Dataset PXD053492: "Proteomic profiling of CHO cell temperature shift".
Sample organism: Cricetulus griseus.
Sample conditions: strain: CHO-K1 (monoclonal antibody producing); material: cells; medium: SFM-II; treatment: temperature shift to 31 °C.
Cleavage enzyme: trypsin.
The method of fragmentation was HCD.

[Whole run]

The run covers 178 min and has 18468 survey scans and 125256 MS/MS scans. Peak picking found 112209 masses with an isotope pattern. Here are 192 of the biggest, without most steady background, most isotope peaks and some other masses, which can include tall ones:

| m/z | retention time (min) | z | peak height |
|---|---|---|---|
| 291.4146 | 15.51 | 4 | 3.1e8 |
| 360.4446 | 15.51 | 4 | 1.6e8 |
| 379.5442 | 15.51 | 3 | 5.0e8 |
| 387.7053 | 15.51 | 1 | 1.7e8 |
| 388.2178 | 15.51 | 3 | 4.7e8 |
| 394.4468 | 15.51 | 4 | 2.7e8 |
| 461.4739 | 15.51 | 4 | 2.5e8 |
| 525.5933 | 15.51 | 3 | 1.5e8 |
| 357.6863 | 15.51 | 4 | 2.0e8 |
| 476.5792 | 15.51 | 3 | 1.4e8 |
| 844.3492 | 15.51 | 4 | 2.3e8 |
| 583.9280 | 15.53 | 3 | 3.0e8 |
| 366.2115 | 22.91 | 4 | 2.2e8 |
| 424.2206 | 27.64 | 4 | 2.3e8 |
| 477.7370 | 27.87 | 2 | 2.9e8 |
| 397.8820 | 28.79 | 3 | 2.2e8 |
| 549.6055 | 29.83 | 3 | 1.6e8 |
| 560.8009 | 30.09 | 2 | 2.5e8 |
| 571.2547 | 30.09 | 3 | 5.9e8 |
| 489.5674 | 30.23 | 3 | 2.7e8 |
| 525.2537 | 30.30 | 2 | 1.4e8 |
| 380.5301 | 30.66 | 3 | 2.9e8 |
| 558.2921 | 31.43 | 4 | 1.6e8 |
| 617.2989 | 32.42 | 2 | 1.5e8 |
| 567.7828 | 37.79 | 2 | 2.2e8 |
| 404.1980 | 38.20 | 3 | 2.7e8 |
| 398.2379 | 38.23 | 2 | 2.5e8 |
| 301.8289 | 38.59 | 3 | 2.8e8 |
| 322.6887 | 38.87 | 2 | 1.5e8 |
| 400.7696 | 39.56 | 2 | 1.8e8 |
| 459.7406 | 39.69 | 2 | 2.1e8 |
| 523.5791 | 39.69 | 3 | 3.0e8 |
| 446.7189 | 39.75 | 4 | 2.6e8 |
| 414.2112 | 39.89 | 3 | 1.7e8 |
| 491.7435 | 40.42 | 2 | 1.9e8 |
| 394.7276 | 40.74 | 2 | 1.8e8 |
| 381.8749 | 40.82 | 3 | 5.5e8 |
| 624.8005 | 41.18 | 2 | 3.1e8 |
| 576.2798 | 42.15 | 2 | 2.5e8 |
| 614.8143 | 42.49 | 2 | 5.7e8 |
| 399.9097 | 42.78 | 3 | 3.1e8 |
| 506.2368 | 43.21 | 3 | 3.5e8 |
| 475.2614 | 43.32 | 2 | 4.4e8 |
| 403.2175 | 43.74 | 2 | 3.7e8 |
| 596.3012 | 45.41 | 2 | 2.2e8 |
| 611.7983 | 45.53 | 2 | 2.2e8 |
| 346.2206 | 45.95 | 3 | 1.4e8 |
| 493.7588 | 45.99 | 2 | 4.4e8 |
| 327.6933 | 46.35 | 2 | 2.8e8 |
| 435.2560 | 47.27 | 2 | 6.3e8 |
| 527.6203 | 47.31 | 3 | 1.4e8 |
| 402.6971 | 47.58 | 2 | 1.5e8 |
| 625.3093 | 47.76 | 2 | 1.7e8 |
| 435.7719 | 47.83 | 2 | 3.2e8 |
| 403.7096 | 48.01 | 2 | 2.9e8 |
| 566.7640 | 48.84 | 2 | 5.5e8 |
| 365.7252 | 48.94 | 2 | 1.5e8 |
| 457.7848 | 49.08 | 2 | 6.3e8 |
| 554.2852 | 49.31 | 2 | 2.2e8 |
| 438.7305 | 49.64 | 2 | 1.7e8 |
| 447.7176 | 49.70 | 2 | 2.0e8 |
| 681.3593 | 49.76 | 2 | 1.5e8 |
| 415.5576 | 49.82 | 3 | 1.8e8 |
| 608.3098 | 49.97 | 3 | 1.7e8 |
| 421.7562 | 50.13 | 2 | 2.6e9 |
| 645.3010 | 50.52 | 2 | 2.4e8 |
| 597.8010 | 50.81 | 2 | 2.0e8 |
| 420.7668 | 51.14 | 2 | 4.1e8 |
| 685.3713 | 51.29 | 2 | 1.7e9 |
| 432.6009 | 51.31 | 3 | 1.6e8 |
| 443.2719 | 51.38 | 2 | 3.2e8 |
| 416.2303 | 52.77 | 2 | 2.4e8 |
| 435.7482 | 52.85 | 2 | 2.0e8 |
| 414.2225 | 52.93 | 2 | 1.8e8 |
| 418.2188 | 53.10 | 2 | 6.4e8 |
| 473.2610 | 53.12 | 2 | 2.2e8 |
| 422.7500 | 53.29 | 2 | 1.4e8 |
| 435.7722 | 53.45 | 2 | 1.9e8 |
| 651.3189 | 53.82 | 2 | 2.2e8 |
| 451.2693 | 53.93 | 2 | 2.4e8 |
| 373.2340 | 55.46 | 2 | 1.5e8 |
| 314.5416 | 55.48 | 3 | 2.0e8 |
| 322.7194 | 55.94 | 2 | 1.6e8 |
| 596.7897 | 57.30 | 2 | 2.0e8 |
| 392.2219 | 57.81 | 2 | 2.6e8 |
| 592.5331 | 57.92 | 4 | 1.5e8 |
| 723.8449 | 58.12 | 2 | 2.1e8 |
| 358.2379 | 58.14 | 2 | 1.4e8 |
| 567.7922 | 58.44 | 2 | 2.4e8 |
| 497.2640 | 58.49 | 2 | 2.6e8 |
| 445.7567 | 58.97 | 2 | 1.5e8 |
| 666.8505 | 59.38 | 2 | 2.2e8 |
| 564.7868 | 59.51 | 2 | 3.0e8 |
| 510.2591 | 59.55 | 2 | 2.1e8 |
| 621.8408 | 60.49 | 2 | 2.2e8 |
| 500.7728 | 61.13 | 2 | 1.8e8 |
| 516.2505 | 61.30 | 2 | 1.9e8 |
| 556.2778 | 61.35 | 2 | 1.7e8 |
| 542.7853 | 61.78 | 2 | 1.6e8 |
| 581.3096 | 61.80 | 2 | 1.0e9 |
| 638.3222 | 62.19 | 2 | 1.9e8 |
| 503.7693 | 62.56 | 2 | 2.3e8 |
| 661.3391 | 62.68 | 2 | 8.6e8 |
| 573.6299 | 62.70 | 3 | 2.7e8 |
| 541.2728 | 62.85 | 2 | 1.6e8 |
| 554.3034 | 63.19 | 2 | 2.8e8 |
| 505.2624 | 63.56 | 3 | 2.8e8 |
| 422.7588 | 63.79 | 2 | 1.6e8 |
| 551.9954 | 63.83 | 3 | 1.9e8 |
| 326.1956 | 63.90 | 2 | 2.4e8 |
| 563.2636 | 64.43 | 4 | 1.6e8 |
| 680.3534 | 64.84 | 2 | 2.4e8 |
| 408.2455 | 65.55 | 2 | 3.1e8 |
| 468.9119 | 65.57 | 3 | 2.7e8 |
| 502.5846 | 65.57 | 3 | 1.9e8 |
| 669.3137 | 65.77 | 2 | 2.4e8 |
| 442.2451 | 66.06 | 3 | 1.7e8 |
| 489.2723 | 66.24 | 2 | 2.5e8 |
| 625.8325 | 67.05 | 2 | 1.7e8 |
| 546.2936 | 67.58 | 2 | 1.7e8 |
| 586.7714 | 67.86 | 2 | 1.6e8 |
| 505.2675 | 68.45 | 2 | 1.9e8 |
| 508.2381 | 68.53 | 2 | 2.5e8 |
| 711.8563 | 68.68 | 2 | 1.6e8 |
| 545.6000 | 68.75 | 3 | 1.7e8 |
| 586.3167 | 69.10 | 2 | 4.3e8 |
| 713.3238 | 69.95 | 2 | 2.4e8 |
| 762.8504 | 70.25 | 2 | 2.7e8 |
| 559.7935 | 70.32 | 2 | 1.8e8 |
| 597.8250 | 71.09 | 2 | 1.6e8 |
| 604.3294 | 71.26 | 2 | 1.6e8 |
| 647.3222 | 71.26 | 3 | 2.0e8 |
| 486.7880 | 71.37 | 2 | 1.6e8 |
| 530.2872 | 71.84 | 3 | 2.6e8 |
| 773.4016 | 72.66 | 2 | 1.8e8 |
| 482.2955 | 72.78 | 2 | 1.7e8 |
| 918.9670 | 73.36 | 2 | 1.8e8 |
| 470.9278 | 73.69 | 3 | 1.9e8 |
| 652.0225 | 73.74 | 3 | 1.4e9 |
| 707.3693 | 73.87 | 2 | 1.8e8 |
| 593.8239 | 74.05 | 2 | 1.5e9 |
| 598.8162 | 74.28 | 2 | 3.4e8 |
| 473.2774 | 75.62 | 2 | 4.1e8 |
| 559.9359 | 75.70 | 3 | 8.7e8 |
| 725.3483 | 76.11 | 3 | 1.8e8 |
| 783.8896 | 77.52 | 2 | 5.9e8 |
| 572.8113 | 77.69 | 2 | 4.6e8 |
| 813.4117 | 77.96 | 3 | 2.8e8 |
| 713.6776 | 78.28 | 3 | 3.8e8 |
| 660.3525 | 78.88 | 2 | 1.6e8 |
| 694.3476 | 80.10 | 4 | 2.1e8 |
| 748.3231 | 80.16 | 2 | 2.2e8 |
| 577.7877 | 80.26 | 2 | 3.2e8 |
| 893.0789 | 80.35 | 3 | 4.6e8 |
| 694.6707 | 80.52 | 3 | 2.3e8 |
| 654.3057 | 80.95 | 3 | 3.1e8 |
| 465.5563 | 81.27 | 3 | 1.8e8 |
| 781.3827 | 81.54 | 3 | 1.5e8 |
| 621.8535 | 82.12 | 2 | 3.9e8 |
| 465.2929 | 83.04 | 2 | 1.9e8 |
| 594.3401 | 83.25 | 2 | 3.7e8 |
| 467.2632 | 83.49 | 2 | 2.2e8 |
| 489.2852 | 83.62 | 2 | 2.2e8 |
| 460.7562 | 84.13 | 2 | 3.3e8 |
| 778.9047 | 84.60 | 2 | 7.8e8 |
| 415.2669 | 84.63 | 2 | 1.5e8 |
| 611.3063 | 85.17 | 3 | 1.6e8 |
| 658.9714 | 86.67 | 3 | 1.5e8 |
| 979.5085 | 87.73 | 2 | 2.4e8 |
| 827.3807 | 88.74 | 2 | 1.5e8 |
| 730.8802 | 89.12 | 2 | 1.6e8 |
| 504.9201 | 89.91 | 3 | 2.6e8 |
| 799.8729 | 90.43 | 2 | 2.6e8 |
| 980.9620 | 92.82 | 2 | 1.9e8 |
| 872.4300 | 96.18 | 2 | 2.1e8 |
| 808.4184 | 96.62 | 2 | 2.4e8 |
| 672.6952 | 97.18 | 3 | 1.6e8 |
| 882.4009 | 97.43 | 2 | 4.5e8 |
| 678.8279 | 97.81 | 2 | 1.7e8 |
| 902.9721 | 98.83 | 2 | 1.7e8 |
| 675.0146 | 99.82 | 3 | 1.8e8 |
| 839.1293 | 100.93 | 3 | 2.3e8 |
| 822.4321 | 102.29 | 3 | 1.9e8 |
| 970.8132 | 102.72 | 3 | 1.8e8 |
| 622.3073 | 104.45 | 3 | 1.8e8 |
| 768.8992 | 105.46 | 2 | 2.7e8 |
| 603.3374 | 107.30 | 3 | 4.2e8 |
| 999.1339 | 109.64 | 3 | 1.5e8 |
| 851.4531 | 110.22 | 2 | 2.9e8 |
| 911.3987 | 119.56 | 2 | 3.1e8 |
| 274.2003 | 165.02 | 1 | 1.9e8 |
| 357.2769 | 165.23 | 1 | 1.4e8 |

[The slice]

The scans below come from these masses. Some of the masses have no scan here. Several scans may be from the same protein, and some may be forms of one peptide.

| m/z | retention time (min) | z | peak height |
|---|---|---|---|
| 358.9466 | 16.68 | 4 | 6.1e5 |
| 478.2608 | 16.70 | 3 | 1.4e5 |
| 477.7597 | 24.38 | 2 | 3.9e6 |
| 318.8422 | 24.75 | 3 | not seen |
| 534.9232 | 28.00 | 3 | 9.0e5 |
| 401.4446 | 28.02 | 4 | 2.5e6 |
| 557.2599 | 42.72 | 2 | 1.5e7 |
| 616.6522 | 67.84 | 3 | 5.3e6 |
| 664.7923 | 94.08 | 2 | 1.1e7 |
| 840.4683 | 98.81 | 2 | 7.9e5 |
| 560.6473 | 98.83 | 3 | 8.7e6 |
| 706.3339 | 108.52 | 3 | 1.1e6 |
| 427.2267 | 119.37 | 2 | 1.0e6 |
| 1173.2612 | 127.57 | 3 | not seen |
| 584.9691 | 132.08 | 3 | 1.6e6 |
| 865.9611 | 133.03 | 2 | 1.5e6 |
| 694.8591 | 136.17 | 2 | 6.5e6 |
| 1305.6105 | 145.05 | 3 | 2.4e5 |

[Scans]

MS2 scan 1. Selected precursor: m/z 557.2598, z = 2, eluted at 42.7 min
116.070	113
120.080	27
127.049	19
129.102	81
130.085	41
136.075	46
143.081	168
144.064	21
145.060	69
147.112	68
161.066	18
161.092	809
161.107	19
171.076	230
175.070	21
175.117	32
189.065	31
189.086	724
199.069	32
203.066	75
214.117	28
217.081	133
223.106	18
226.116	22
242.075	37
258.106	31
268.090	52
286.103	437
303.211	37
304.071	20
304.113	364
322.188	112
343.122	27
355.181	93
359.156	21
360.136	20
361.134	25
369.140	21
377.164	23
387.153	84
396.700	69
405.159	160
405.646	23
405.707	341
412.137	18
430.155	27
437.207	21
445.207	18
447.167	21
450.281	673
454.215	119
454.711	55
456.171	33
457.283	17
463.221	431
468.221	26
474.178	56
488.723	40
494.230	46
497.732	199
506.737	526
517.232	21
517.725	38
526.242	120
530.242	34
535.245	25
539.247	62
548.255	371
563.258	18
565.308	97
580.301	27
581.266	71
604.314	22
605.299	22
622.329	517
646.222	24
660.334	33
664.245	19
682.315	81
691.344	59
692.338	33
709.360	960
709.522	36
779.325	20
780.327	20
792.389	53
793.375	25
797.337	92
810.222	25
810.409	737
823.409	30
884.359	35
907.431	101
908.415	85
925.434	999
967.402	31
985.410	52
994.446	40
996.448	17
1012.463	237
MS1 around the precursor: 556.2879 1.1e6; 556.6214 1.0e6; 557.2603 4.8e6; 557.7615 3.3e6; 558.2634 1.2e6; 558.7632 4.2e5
Peak labels: 120.080 [F immonium]; 127.049 [int(SG-H2O)]; 129.102 [y1-H2O]; 130.085 [y1-NH3]; 145.060 [int(SG)]; 147.112 [y1]; 161.092 [a2]; 171.076 [b2-H2O]; 175.070 [int(SD-CO)]; 189.086 [b2]; 199.069 [int(DT-H2O)]; 203.066 [int(SD)]; 217.081 [int(DT)]; 286.103 [b3-H2O]; 303.211 [y2]; 304.113 [b3]; 355.181 [y6++]; 361.134 [int(DTSG)]; 377.164 [a4]; 387.153 [b4-H2O]; 396.700 [y7-H2O++]; 405.159 [b4]; 405.707 [y7++]; 450.281 [y3]; 454.215 [y8-H2O++]; 454.711 [y8-NH3++]; 463.221 [y8++]; 474.178 [b5-H2O]; 497.732 [y9-H2O++]; 506.737 [y9++]; 548.255 [precursor-H2O++]; 565.308 [y4]; 604.314 [y5-H2O]; 605.299 [y5-NH3]; 622.329 [y5]; 664.245 [b7]; 691.344 [y6-H2O]; 692.338 [y6-NH3]; 709.360 [y6]; 793.375 [y7-NH3]; 810.409 [y7]; 907.431 [y8-H2O]; 908.415 [y8-NH3]; 925.434 [y8]; 967.402 [b9]; 994.446 [y9-H2O]; 1012.463 [y9]
First choice: TSDTSGDFRK
Confidence: 99%
Protein: Annexin (Anxa1, G3I5L3)

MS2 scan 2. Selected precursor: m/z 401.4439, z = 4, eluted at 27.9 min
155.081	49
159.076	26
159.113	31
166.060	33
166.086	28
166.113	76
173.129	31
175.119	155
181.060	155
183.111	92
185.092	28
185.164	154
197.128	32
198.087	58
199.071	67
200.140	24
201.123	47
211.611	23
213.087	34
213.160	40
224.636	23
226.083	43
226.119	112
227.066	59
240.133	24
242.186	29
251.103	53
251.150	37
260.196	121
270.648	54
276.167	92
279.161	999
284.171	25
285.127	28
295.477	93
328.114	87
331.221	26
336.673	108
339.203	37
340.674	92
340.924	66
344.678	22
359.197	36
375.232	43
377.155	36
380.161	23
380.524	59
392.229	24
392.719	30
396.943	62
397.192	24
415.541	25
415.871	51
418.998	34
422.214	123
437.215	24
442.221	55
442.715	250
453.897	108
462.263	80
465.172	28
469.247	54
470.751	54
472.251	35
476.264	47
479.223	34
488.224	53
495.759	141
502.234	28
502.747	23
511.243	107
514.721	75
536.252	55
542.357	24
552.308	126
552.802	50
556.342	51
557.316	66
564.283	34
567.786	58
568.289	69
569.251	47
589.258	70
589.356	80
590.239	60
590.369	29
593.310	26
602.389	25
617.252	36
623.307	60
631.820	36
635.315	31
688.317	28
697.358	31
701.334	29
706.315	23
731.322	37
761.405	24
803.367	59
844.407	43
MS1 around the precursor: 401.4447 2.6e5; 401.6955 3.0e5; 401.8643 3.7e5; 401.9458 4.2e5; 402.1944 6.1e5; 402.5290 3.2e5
Peak labels: 166.113 [y2++]; 175.119 [y1]; 226.083 [b2-H2O]; 227.066 [b2-NH3]; 270.648 [y4-NH3++]; 279.161 [y4++]; 295.477 [y7+++]; 328.114 [int(PDD)]; 331.221 [y2]; 336.673 [y5++]; 339.203 [int(PQL)]; 340.674 [y11++++]; 340.924 [y11++++ isotope]; 396.943 [precursor-H2O++++]; 397.192 [precursor-NH3++++]; 442.715 [y7++]; 453.897 [y11+++]; 465.172 [int(HPDD)]; 476.264 [int(PQLH)]; 502.234 [y8-H2O++]; 511.243 [y8++]; 514.721 [b9-H2O++]; 557.316 [y4]; 564.283 [b5-H2O]; 567.786 [y9++]; 568.289 [y9++ isotope]; 623.307 [y10-NH3++]; 631.820 [y10++]; 701.334 [b6-H2O]; 706.315 [b12-NH3++]
First choice: QDPQLHPDDPERR
Confidence: 99%
Protein: Large ribosomal subunit protein bL28m (Mrpl28, G3HBS6)

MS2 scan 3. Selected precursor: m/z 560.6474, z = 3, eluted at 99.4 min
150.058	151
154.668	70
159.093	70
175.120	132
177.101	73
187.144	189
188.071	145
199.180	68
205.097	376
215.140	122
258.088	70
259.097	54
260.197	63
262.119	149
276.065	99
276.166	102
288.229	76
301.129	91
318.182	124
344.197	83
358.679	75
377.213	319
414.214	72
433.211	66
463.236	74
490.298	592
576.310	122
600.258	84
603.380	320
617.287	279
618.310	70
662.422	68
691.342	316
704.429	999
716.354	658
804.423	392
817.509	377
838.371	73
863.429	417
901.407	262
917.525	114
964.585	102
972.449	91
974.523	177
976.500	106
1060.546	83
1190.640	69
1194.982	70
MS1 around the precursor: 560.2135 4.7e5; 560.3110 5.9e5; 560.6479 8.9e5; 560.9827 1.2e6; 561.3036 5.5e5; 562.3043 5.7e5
Peak labels: 175.120 [y1]; 187.144 [int(IT-CO)]; 215.140 [int(IT)]; 276.166 [y2]; 358.679 [b7++]; 377.213 [y3]; 490.298 [y4]; 600.258 [b6-NH3]; 603.380 [y5]; 617.287 [b6]; 704.429 [y6]; 716.354 [b7]; 817.509 [y7]; 863.429 [b8]; 964.585 [y8]; 976.500 [b9]; 1190.640 [b11]
First choice: KGTDTNVFITILTTR
Confidence: 99%
Protein: Annexin (Anxa1, G3I5L3)

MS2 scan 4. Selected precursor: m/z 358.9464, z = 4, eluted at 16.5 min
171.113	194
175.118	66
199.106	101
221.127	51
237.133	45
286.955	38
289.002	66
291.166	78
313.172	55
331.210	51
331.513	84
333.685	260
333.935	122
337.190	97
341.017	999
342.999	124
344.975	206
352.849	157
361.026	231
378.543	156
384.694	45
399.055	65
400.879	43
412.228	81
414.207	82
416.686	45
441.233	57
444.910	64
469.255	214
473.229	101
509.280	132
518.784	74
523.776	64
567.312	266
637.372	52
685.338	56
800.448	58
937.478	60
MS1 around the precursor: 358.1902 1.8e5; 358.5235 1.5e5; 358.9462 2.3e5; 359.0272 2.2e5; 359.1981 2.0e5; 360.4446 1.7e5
Peak labels: 171.113 [a2]; 199.106 [b2]; 313.172 [y8+++]; 333.685 [y12++++]; 333.935 [y12++++ isotope]; 378.543 [y10+++]; 412.228 [y4]; 469.255 [y8++]; 509.280 [y5]; 518.784 [y9++]; 567.312 [y10++]; 637.372 [y6]; 800.448 [y7]
First choice: TPTPVHYKPHGAK
Confidence: 99%
Protein: Large ribosomal subunit protein bL28m (Mrpl28, G3HBS6)

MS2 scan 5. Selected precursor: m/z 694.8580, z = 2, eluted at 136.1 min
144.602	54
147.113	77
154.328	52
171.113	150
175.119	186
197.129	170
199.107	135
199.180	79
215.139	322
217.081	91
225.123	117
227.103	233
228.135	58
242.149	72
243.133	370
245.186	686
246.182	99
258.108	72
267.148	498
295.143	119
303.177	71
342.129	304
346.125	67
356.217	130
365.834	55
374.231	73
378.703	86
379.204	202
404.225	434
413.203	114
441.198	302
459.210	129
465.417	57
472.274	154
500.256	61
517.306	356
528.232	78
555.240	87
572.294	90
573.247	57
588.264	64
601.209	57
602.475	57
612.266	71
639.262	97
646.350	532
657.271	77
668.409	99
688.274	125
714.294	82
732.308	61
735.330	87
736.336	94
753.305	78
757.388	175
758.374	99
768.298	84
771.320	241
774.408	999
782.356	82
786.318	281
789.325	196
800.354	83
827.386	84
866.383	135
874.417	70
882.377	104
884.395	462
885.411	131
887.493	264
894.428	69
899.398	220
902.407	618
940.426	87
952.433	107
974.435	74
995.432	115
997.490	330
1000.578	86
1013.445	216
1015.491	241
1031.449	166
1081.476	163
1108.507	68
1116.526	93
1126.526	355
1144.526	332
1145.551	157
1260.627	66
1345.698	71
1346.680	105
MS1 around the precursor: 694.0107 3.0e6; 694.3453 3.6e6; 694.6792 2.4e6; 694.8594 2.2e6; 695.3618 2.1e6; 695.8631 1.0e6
Peak labels: 171.113 [b2]; 228.135 [b3]; 245.186 [y2]; 346.125 [int(TDE)]; 356.217 [y3-H2O]; 374.231 [y3]; 459.210 [int(EDTL)]; 555.240 [b6-H2O]; 573.247 [b6]; 688.274 [b7]; 771.320 [b8-H2O]; 789.325 [b8]; 874.417 [a9]; 884.395 [b9-H2O]; 902.407 [b9]; 997.490 [b10-H2O]; 1015.491 [b10]; 1126.526 [b11-H2O]; 1144.526 [b11]
First choice: GLGTDEDTLIEIL
Confidence: 99%
Protein: Annexin (Anxa1, G3I5L3)

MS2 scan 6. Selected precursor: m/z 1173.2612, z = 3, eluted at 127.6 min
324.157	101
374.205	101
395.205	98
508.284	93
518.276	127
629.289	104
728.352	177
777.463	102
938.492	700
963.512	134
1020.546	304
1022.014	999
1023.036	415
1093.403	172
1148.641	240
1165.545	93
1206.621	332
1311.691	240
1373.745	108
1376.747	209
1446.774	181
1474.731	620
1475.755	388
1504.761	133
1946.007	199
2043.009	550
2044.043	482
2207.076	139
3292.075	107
Peak labels: 324.157 [int(PPE)]; 374.205 [int(PIY)]; 395.205 [y3]; 508.284 [y4]; 518.276 [b9++]; 629.289 [b5]; 728.352 [b6]; 777.463 [y7]; 938.492 [b8]; 963.512 [y9]; 1020.546 [y10]; 1022.014 [y19++]; 1148.641 [b10]; 1206.621 [y11]; 1311.691 [b11]; 1376.747 [y13]; 1474.731 [b12]; 1504.761 [y14]; 1946.007 [y18]; 2043.009 [y19]
First choice: ERVEDVPIPIYYPPESQQGLWGGEGVILGYR as its M+1 isotope
Confidence: 99%
Protein: Large ribosomal subunit protein bL28m (Mrpl28, G3HBS6)

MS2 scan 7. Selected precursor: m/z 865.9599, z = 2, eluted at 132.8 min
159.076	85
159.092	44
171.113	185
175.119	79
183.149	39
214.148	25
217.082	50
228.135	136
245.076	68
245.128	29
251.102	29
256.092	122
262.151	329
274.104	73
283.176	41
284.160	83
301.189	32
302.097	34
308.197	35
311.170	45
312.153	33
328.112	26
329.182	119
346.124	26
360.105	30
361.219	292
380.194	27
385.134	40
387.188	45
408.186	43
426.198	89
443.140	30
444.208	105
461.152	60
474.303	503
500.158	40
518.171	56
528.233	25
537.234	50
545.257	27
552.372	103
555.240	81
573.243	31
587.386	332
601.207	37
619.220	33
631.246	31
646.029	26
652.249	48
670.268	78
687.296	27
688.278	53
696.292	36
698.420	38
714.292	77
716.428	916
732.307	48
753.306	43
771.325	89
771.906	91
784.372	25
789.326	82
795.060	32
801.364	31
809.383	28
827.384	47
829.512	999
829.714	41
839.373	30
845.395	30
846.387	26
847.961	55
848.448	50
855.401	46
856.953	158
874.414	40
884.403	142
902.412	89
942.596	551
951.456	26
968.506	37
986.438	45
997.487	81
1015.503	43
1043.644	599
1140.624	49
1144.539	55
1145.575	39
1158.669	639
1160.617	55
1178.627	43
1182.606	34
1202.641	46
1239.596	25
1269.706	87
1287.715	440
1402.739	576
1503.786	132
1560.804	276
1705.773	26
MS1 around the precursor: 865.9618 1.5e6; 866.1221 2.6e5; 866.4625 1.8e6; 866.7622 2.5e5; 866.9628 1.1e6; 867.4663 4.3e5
Relative to scan 5, the neutral mass is about 342.20 Da heavier. Recurring here: that scan's b2, b3, b7, b8, b9 and b11. Moved by the same mass: scan 5's y2 to 587.386 (y5 here), y3 to 716.428 (y6 here).
Peak labels: 159.076 [int(GT)]; 171.113 [b2]; 175.119 [y1]; 217.082 [int(TD)]; 228.135 [b3]; 245.076 [int(DE)]; 256.092 [int(GTD-H2O)]; 262.151 [y2]; 274.104 [int(GTD)]; 301.189 [a4]; 311.170 [b4-H2O]; 328.112 [int(TDE-H2O)]; 329.182 [b4]; 346.124 [int(TDE)]; 360.105 [int(DED)]; 361.219 [y3]; 387.188 [int(LGTD)]; 426.198 [b5-H2O]; 444.208 [b5]; 461.152 [int(TDED)]; 474.303 [y4]; 555.240 [b6-H2O]; 587.386 [y5]; 670.268 [b7-H2O]; 688.278 [b7]; 698.420 [y6-H2O]; 716.428 [y6]; 771.906 [y14-H2O++]; 789.326 [b8]; 829.512 [y7]; 856.953 [precursor-H2O++]; 874.414 [a9]; 884.403 [b9-H2O]; 902.412 [b9]; 942.596 [y8]; 997.487 [b10-H2O]; 1043.644 [y9]; 1144.539 [b11]; 1158.669 [y10]; 1269.706 [y11-H2O]; 1287.715 [y11]; 1402.739 [y12]; 1503.786 [y13]; 1560.804 [y14]
First choice: GLGTDEDTLIEILVSR
Confidence: 99%
Protein: Annexin (Anxa1, G3I5L3)

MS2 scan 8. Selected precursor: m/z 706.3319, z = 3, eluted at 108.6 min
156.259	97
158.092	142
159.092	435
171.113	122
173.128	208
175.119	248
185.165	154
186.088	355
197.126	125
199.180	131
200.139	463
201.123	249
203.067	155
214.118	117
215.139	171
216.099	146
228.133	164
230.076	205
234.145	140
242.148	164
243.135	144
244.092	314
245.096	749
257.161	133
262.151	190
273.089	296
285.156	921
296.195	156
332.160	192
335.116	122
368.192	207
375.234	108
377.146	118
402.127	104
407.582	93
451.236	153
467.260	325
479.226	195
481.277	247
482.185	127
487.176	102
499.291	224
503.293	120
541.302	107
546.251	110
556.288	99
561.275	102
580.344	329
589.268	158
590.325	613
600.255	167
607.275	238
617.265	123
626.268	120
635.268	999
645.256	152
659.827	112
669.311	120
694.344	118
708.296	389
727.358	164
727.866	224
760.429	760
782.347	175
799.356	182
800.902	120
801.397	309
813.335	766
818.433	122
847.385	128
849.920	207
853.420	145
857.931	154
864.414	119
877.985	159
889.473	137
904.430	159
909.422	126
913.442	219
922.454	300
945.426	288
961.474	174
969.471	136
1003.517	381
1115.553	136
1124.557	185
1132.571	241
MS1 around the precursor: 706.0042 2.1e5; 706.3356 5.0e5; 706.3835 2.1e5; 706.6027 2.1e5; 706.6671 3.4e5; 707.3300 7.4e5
Peak labels: 158.092 [y1-NH3]; 159.092 [W immonium]; 175.119 [y1]; 216.099 [a2]; 244.092 [b2]; 262.151 [y2]; 375.234 [y3]; 487.176 [b4]; 503.293 [y4]; 590.325 [y5]; 600.255 [b5]; 659.827 [y11++]; 760.429 [y7]; 799.356 [b7]; 889.473 [y8]; 1003.517 [y9]
First choice: DQDQLQAWENEGLSQISR
Confidence: 99%
Protein: UDP-N-acetylhexosamine pyrophosphorylase (Uap1, A0A9J7G2E2)

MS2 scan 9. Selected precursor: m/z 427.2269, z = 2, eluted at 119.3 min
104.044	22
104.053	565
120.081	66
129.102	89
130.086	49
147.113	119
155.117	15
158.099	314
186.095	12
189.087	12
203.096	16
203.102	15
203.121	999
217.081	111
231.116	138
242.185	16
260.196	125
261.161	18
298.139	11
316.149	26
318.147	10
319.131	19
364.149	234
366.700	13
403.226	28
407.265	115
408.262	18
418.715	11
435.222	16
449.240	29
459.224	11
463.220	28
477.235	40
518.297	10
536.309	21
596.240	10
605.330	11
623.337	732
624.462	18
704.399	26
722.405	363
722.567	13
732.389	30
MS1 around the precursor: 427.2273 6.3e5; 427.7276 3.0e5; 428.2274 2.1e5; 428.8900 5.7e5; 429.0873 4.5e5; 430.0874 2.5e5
Peak labels: 104.053 [M immonium]; 120.081 [F immonium]; 129.102 [y1-H2O]; 130.086 [y1-NH3]; 147.113 [y1]; 189.087 [int(SE-CO)]; 203.121 [a2]; 217.081 [int(SE)]; 231.116 [b2]; 242.185 [y2-H2O]; 260.196 [y2]; 261.161 [int(FL)]; 298.139 [int(VSE-H2O)]; 316.149 [int(VSE)]; 318.147 [b3]; 364.149 [int(SEF)]; 407.265 [y3]; 418.715 [precursor-NH3++]; 463.220 [int(VSEF)]; 477.235 [int(SEFL)]; 518.297 [y4-H2O]; 536.309 [y4]; 605.330 [y5-H2O]; 623.337 [y5]; 704.399 [y6-H2O]; 722.405 [y6]
First choice: MVSEFLK
Confidence: 99%
Protein: Annexin (Anxa1, G3I5L3)

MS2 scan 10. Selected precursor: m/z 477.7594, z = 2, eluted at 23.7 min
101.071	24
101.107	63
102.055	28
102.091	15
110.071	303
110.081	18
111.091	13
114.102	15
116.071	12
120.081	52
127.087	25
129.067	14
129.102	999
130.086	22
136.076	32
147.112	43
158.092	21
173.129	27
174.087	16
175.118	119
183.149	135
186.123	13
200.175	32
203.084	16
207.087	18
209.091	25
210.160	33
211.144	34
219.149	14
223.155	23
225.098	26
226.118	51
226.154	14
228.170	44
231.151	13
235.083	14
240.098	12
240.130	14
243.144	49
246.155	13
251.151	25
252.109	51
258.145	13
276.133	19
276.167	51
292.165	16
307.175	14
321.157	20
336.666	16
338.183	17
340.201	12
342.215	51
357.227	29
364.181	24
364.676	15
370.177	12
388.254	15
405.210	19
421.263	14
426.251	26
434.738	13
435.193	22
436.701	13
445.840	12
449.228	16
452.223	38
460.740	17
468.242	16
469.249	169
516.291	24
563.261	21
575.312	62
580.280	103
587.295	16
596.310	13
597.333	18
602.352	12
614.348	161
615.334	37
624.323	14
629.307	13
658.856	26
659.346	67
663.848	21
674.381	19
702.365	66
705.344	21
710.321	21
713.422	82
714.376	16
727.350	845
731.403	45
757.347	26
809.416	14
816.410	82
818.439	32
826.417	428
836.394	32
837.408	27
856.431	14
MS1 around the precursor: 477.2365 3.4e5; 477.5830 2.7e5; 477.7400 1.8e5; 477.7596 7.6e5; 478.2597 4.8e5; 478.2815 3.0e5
Peak labels: 101.071 [Q immonium]; 101.107 [a1]; 120.081 [F immonium]; 136.076 [Y immonium]; 158.092 [y1-NH3]; 175.118 [y1]; 200.175 [a2]; 210.160 [b2-H2O]; 211.144 [b2-NH3]; 228.170 [b2]; 243.144 [b4-H2O++]; 321.157 [y2-NH3]; 338.183 [y2]; 357.227 [b3-H2O]; 364.181 [y5++]; 435.193 [y3-NH3]; 452.223 [y3]; 469.249 [precursor-NH3++]; 580.280 [y4]; 710.321 [y5-NH3]; 727.350 [y5]; 826.417 [y6]
First choice: KVFQNYR
Confidence: 99%
Protein: Annexin (Anxa1, G3I5L3)

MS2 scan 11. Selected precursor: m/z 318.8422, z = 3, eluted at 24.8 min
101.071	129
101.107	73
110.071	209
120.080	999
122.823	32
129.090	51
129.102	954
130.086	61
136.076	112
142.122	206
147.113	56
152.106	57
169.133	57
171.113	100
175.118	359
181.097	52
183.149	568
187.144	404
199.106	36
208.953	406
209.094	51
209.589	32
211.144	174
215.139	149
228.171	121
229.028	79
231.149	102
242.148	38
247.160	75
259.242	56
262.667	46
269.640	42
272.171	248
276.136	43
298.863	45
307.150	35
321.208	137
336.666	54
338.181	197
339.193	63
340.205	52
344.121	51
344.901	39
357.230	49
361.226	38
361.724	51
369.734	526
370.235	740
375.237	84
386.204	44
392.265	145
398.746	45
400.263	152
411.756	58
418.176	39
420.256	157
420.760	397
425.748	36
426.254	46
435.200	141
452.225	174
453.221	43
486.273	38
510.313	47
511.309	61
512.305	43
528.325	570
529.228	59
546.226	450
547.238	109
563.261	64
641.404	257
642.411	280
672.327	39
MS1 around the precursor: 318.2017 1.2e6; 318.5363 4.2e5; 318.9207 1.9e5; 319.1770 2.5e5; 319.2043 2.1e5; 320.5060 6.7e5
The same neutral mass as scan 10, in a different charge state. Recurring here: scan 10's b2, y1, y2 and y3.
Peak labels: 101.071 [Q immonium]; 101.107 [a1]; 120.080 [F immonium]; 136.076 [Y immonium]; 175.118 [y1]; 211.144 [b2-NH3]; 228.171 [b2]; 338.181 [y2]; 357.230 [b3-H2O]; 375.237 [b3]; 435.200 [y3-NH3]; 452.225 [y3]; 486.273 [b4-NH3]; 563.261 [y4-NH3]
First choice: KVFQNYR
Confidence: 98%
Protein: Annexin (Anxa1, G3I5L3)

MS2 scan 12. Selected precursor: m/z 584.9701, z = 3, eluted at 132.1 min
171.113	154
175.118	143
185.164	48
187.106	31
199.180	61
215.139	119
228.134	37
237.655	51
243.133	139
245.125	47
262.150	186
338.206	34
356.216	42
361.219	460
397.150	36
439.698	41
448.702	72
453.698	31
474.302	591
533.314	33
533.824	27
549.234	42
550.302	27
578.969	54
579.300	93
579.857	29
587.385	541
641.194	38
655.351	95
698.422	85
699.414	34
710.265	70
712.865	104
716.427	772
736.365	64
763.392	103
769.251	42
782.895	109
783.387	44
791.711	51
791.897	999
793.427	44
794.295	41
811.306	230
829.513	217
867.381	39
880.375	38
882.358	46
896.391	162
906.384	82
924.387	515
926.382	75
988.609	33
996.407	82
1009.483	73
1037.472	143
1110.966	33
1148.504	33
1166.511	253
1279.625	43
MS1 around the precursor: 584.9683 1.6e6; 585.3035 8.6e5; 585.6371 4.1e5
Compared with scan 7, the neutral mass is about 21.98 Da heavier. Shared peaks include that scan's b3, y1, y2, y3, y4, y5, y6 and y7. Moved by the same mass: scan 7's b7 to 710.265, b8 to 811.306, b9 to 924.387, b11 to 1166.511.
Peak labels: 171.113 [b2]; 175.118 [y1]; 187.106 [int(VS)]; 215.139 [int(TL)]; 228.134 [b3]; 237.655 [y4++]; 243.133 [int(IE)]; 245.125 [y2-NH3]; 262.150 [y2]; 338.206 [int(LIE-H2O)]; 356.216 [int(LIE)]; 361.219 [y3]; 474.302 [y4]; 578.969 [precursor-H2O+++]; 579.300 [precursor-NH3+++]; 587.385 [y5]; 655.351 [y11++]; 698.422 [y6-H2O]; 710.265 [b7]; 712.865 [y12++]; 716.427 [y6]; 763.392 [y13++]; 782.895 [y14-H2O++]; 783.387 [y14-NH3++]; 791.897 [y14++]; 811.306 [b8]; 829.513 [y7]; 896.391 [a9]; 906.384 [b9-H2O]; 924.387 [b9]; 1009.483 [a10]; 1037.472 [b10]; 1148.504 [b11-H2O]; 1166.511 [b11]
First choice: GLGTDEDTLIEILVSR with a sodium ion in place of a proton (+21.982 Da) (unlocalised)
Confidence: 90%
Protein: Annexin (Anxa1, G3I5L3)

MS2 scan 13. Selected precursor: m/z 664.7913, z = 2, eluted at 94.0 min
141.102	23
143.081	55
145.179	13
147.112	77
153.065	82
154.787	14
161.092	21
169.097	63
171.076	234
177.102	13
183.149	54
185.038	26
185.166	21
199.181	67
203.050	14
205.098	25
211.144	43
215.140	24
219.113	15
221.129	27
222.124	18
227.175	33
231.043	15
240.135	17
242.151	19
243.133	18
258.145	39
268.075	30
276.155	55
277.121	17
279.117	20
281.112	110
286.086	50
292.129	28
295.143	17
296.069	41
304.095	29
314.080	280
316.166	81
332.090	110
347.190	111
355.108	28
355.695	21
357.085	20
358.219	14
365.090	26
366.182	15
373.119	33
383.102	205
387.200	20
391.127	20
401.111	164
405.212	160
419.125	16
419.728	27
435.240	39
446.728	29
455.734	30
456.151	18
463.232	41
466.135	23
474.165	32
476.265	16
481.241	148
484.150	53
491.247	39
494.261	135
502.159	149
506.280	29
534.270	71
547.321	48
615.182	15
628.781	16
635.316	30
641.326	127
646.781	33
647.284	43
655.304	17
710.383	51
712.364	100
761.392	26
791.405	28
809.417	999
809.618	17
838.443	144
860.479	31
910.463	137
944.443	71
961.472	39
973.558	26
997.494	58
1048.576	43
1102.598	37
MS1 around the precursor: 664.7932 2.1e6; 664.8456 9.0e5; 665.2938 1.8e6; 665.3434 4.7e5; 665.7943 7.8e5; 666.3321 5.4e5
Peak labels: 141.102 [int(PA-CO)]; 147.112 [y1]; 169.097 [int(PA)]; 203.050 [a2]; 219.113 [int(AF)]; 231.043 [b2]; 258.145 [y2-H2O]; 276.155 [y2]; 295.143 [int(FF)]; 304.095 [a3]; 314.080 [b3-H2O]; 316.166 [int(PAF)]; 332.090 [b3]; 347.190 [y3]; 366.182 [int(AFF)]; 391.127 [a4]; 401.111 [b4-H2O]; 405.212 [y7++]; 419.125 [b4]; 446.728 [y8-H2O++]; 455.734 [y8++]; 463.232 [int(PAFF)]; 494.261 [y4]; 502.159 [b5-H2O]; 534.270 [int(PAFFA)]; 641.326 [y5]; 712.364 [y6]; 791.405 [y7-H2O]; 809.417 [y7]; 910.463 [y8]; 997.494 [y9]
First choice: C(+39.99)STSTPAFFAEK
Confidence: 75%
Protein: Annexin (Anxa1, G3I5L3), if the peptide is right

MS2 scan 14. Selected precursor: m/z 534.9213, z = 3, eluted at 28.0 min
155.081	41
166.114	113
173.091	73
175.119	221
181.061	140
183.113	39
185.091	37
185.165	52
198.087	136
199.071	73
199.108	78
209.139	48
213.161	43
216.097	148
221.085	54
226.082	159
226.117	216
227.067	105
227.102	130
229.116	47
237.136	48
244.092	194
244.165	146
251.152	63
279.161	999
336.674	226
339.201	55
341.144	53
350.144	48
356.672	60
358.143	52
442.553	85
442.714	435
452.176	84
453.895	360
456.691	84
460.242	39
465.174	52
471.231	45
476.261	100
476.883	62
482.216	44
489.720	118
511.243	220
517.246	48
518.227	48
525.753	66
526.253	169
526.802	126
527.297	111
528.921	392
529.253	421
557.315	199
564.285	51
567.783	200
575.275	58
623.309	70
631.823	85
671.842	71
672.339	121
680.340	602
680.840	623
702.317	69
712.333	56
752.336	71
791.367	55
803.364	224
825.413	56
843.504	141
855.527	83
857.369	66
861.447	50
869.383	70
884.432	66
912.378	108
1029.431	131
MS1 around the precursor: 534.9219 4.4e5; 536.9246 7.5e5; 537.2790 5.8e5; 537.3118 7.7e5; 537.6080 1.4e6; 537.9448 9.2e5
The same neutral mass as scan 2, in a different charge state and at about the same time. The peaks in common include that scan's y2++, y4, y4++, y5++, y7++, y8++, y9++ and y11+++.
Peak labels: 166.114 [y2++]; 175.119 [y1]; 199.108 [int(PE-CO)]; 216.097 [a2]; 226.082 [b2-H2O]; 226.117 [int(PQ)]; 227.067 [b2-NH3]; 227.102 [int(PE)]; 244.092 [b2]; 251.152 [int(LH)]; 279.161 [y4++]; 336.674 [y5++]; 339.201 [int(PQL)]; 341.144 [b3]; 350.144 [int(HPD)]; 442.714 [y7++]; 452.176 [b4-NH3]; 453.895 [y11+++]; 465.174 [int(HPDD)]; 476.261 [int(PQLH)]; 511.243 [y8++]; 528.921 [precursor-H2O+++]; 529.253 [precursor-NH3+++]; 557.315 [y4]; 567.783 [y9++]; 672.339 [y5]; 680.340 [y11++]; 680.840 [y11++ isotope]; 702.317 [b6-NH3]; 1029.431 [b9-NH3]
First choice: QDPQLHPDDPERR
Confidence: 99%
Protein: Large ribosomal subunit protein bL28m (Mrpl28, G3HBS6)

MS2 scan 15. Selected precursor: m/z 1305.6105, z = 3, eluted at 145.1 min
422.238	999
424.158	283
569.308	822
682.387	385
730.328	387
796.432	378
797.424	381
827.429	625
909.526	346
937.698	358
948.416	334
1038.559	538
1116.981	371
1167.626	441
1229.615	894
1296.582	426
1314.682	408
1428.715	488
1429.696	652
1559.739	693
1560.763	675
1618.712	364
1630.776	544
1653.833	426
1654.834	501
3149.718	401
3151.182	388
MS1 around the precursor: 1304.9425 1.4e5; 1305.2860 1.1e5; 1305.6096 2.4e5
Peak labels: 422.238 [y3]; 569.308 [y4]; 682.387 [y5]; 796.432 [y6]; 909.526 [y7]; 948.416 [b7]; 1038.559 [y8]; 1167.626 [y9]; 1314.682 [y10]; 1428.715 [y11]; 1559.739 [y12]; 1618.712 [b13]; 1630.776 [y13]
First choice: FWNELEEAQQTELYMELQAMNFEELNLFFQK as its M+2 isotope
Confidence: 85%
Protein: UDP-N-acetylhexosamine pyrophosphorylase (Uap1, A0A9J7G2E2)

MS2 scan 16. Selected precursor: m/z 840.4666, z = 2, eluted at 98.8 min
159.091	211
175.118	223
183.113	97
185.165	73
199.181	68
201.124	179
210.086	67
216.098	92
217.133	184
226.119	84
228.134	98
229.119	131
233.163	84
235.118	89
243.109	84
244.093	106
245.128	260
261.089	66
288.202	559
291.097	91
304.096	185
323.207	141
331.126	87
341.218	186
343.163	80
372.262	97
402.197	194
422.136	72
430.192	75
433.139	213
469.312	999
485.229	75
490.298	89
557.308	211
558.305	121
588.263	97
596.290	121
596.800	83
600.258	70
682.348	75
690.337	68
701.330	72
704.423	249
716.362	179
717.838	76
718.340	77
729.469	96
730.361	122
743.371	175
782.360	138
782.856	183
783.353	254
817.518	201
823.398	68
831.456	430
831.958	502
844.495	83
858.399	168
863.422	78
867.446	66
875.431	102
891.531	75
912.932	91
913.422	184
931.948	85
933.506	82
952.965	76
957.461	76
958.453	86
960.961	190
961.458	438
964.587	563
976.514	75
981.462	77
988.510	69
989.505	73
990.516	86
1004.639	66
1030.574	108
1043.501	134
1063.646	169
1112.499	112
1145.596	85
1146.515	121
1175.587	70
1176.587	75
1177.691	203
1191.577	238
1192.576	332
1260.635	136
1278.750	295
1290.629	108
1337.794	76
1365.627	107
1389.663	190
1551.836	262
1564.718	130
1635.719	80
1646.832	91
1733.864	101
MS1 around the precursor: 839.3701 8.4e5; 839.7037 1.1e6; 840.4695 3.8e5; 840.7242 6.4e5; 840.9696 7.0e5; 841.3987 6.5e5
The same neutral mass as scan 3, at another charge. Recurring here: that scan's b7, b8, b9, y1, y4, y6, y7 and y8.
Peak labels: 175.118 [y1]; 331.126 [int(DTN)]; 402.197 [b4]; 430.192 [int(DTNV)]; 485.229 [b5-H2O]; 490.298 [y4]; 600.258 [b6-NH3]; 704.423 [y6]; 716.362 [b7]; 817.518 [y7]; 831.456 [precursor-H2O++]; 831.958 [precursor-NH3++]; 863.422 [b8]; 964.587 [y8]; 976.514 [b9]; 1063.646 [y9]; 1177.691 [y10]; 1278.750 [y11]; 1551.836 [y14]
First choice: KGTDTNVFITILTTR
Confidence: 99%
Protein: Annexin (Anxa1, G3I5L3)
Further peaks fit a co-eluting peptide: DGMEYPFIGEGEPHVDGEPGDLR (3+), giving 288.202 [y2]; 304.096 [b3]; 433.139 [b4]; 743.371 [y7]; 858.399 [y8]; 957.461 [y9]; 1191.577 [y11]

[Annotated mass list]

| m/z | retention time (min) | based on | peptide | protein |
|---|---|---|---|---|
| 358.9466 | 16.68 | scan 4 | TPTPVHYKPHGAK | Mrpl28 |
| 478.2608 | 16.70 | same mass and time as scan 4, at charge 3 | TPTPVHYKPHGAK | Mrpl28 |
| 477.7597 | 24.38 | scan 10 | KVFQNYR | Anxa1 |
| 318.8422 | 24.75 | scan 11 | KVFQNYR | Anxa1 |
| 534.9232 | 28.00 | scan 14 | QDPQLHPDDPERR | Mrpl28 |
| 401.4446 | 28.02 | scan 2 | QDPQLHPDDPERR | Mrpl28 |
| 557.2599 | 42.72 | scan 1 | TSDTSGDFRK | Anxa1 |
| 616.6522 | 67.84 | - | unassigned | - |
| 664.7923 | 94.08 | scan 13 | C(+39.99)STSTPAFFAEK (uncertain) | Anxa1, if the peptide is right |
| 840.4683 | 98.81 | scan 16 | KGTDTNVFITILTTR | Anxa1 |
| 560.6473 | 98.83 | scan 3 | KGTDTNVFITILTTR | Anxa1 |
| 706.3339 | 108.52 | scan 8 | DQDQLQAWENEGLSQISR | Uap1 |
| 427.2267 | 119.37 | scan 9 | MVSEFLK | Anxa1 |
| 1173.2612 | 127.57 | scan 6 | ERVEDVPIPIYYPPESQQGLWGGEGVILGYR as its M+1 isotope | Mrpl28 |
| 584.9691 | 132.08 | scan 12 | GLGTDEDTLIEILVSR with a sodium ion in place of a proton (+21.982 Da) (unlocalised) | Anxa1 |
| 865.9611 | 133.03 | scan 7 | GLGTDEDTLIEILVSR | Anxa1 |
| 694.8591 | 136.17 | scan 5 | GLGTDEDTLIEIL | Anxa1 |
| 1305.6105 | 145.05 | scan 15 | FWNELEEAQQTELYMELQAMNFEELNLFFQK as its M+2 isotope | Uap1 |

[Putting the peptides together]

- Scans 1, 3, 5, 7, 9, 10, 11, 12 and 16: 6 peptides of Annexin (Anxa1, G3I5L3). These scans cover residues 3-9, 129-144, 169-178, 214-228 and 235-241 of its 346 residues. Scan 13 may belong here too.
- Scans 2, 4, 6 and 14: 3 peptides of Large ribosomal subunit protein bL28m (Mrpl28, G3HBS6). These scans cover residues 37-49, 60-90 and 172-184 of its 257 residues.
- Scans 8 and 15: 2 peptides of UDP-N-acetylhexosamine pyrophosphorylase (Uap1, A0A9J7G2E2). These scans cover residues 66-96 and 128-145 of its 567 residues.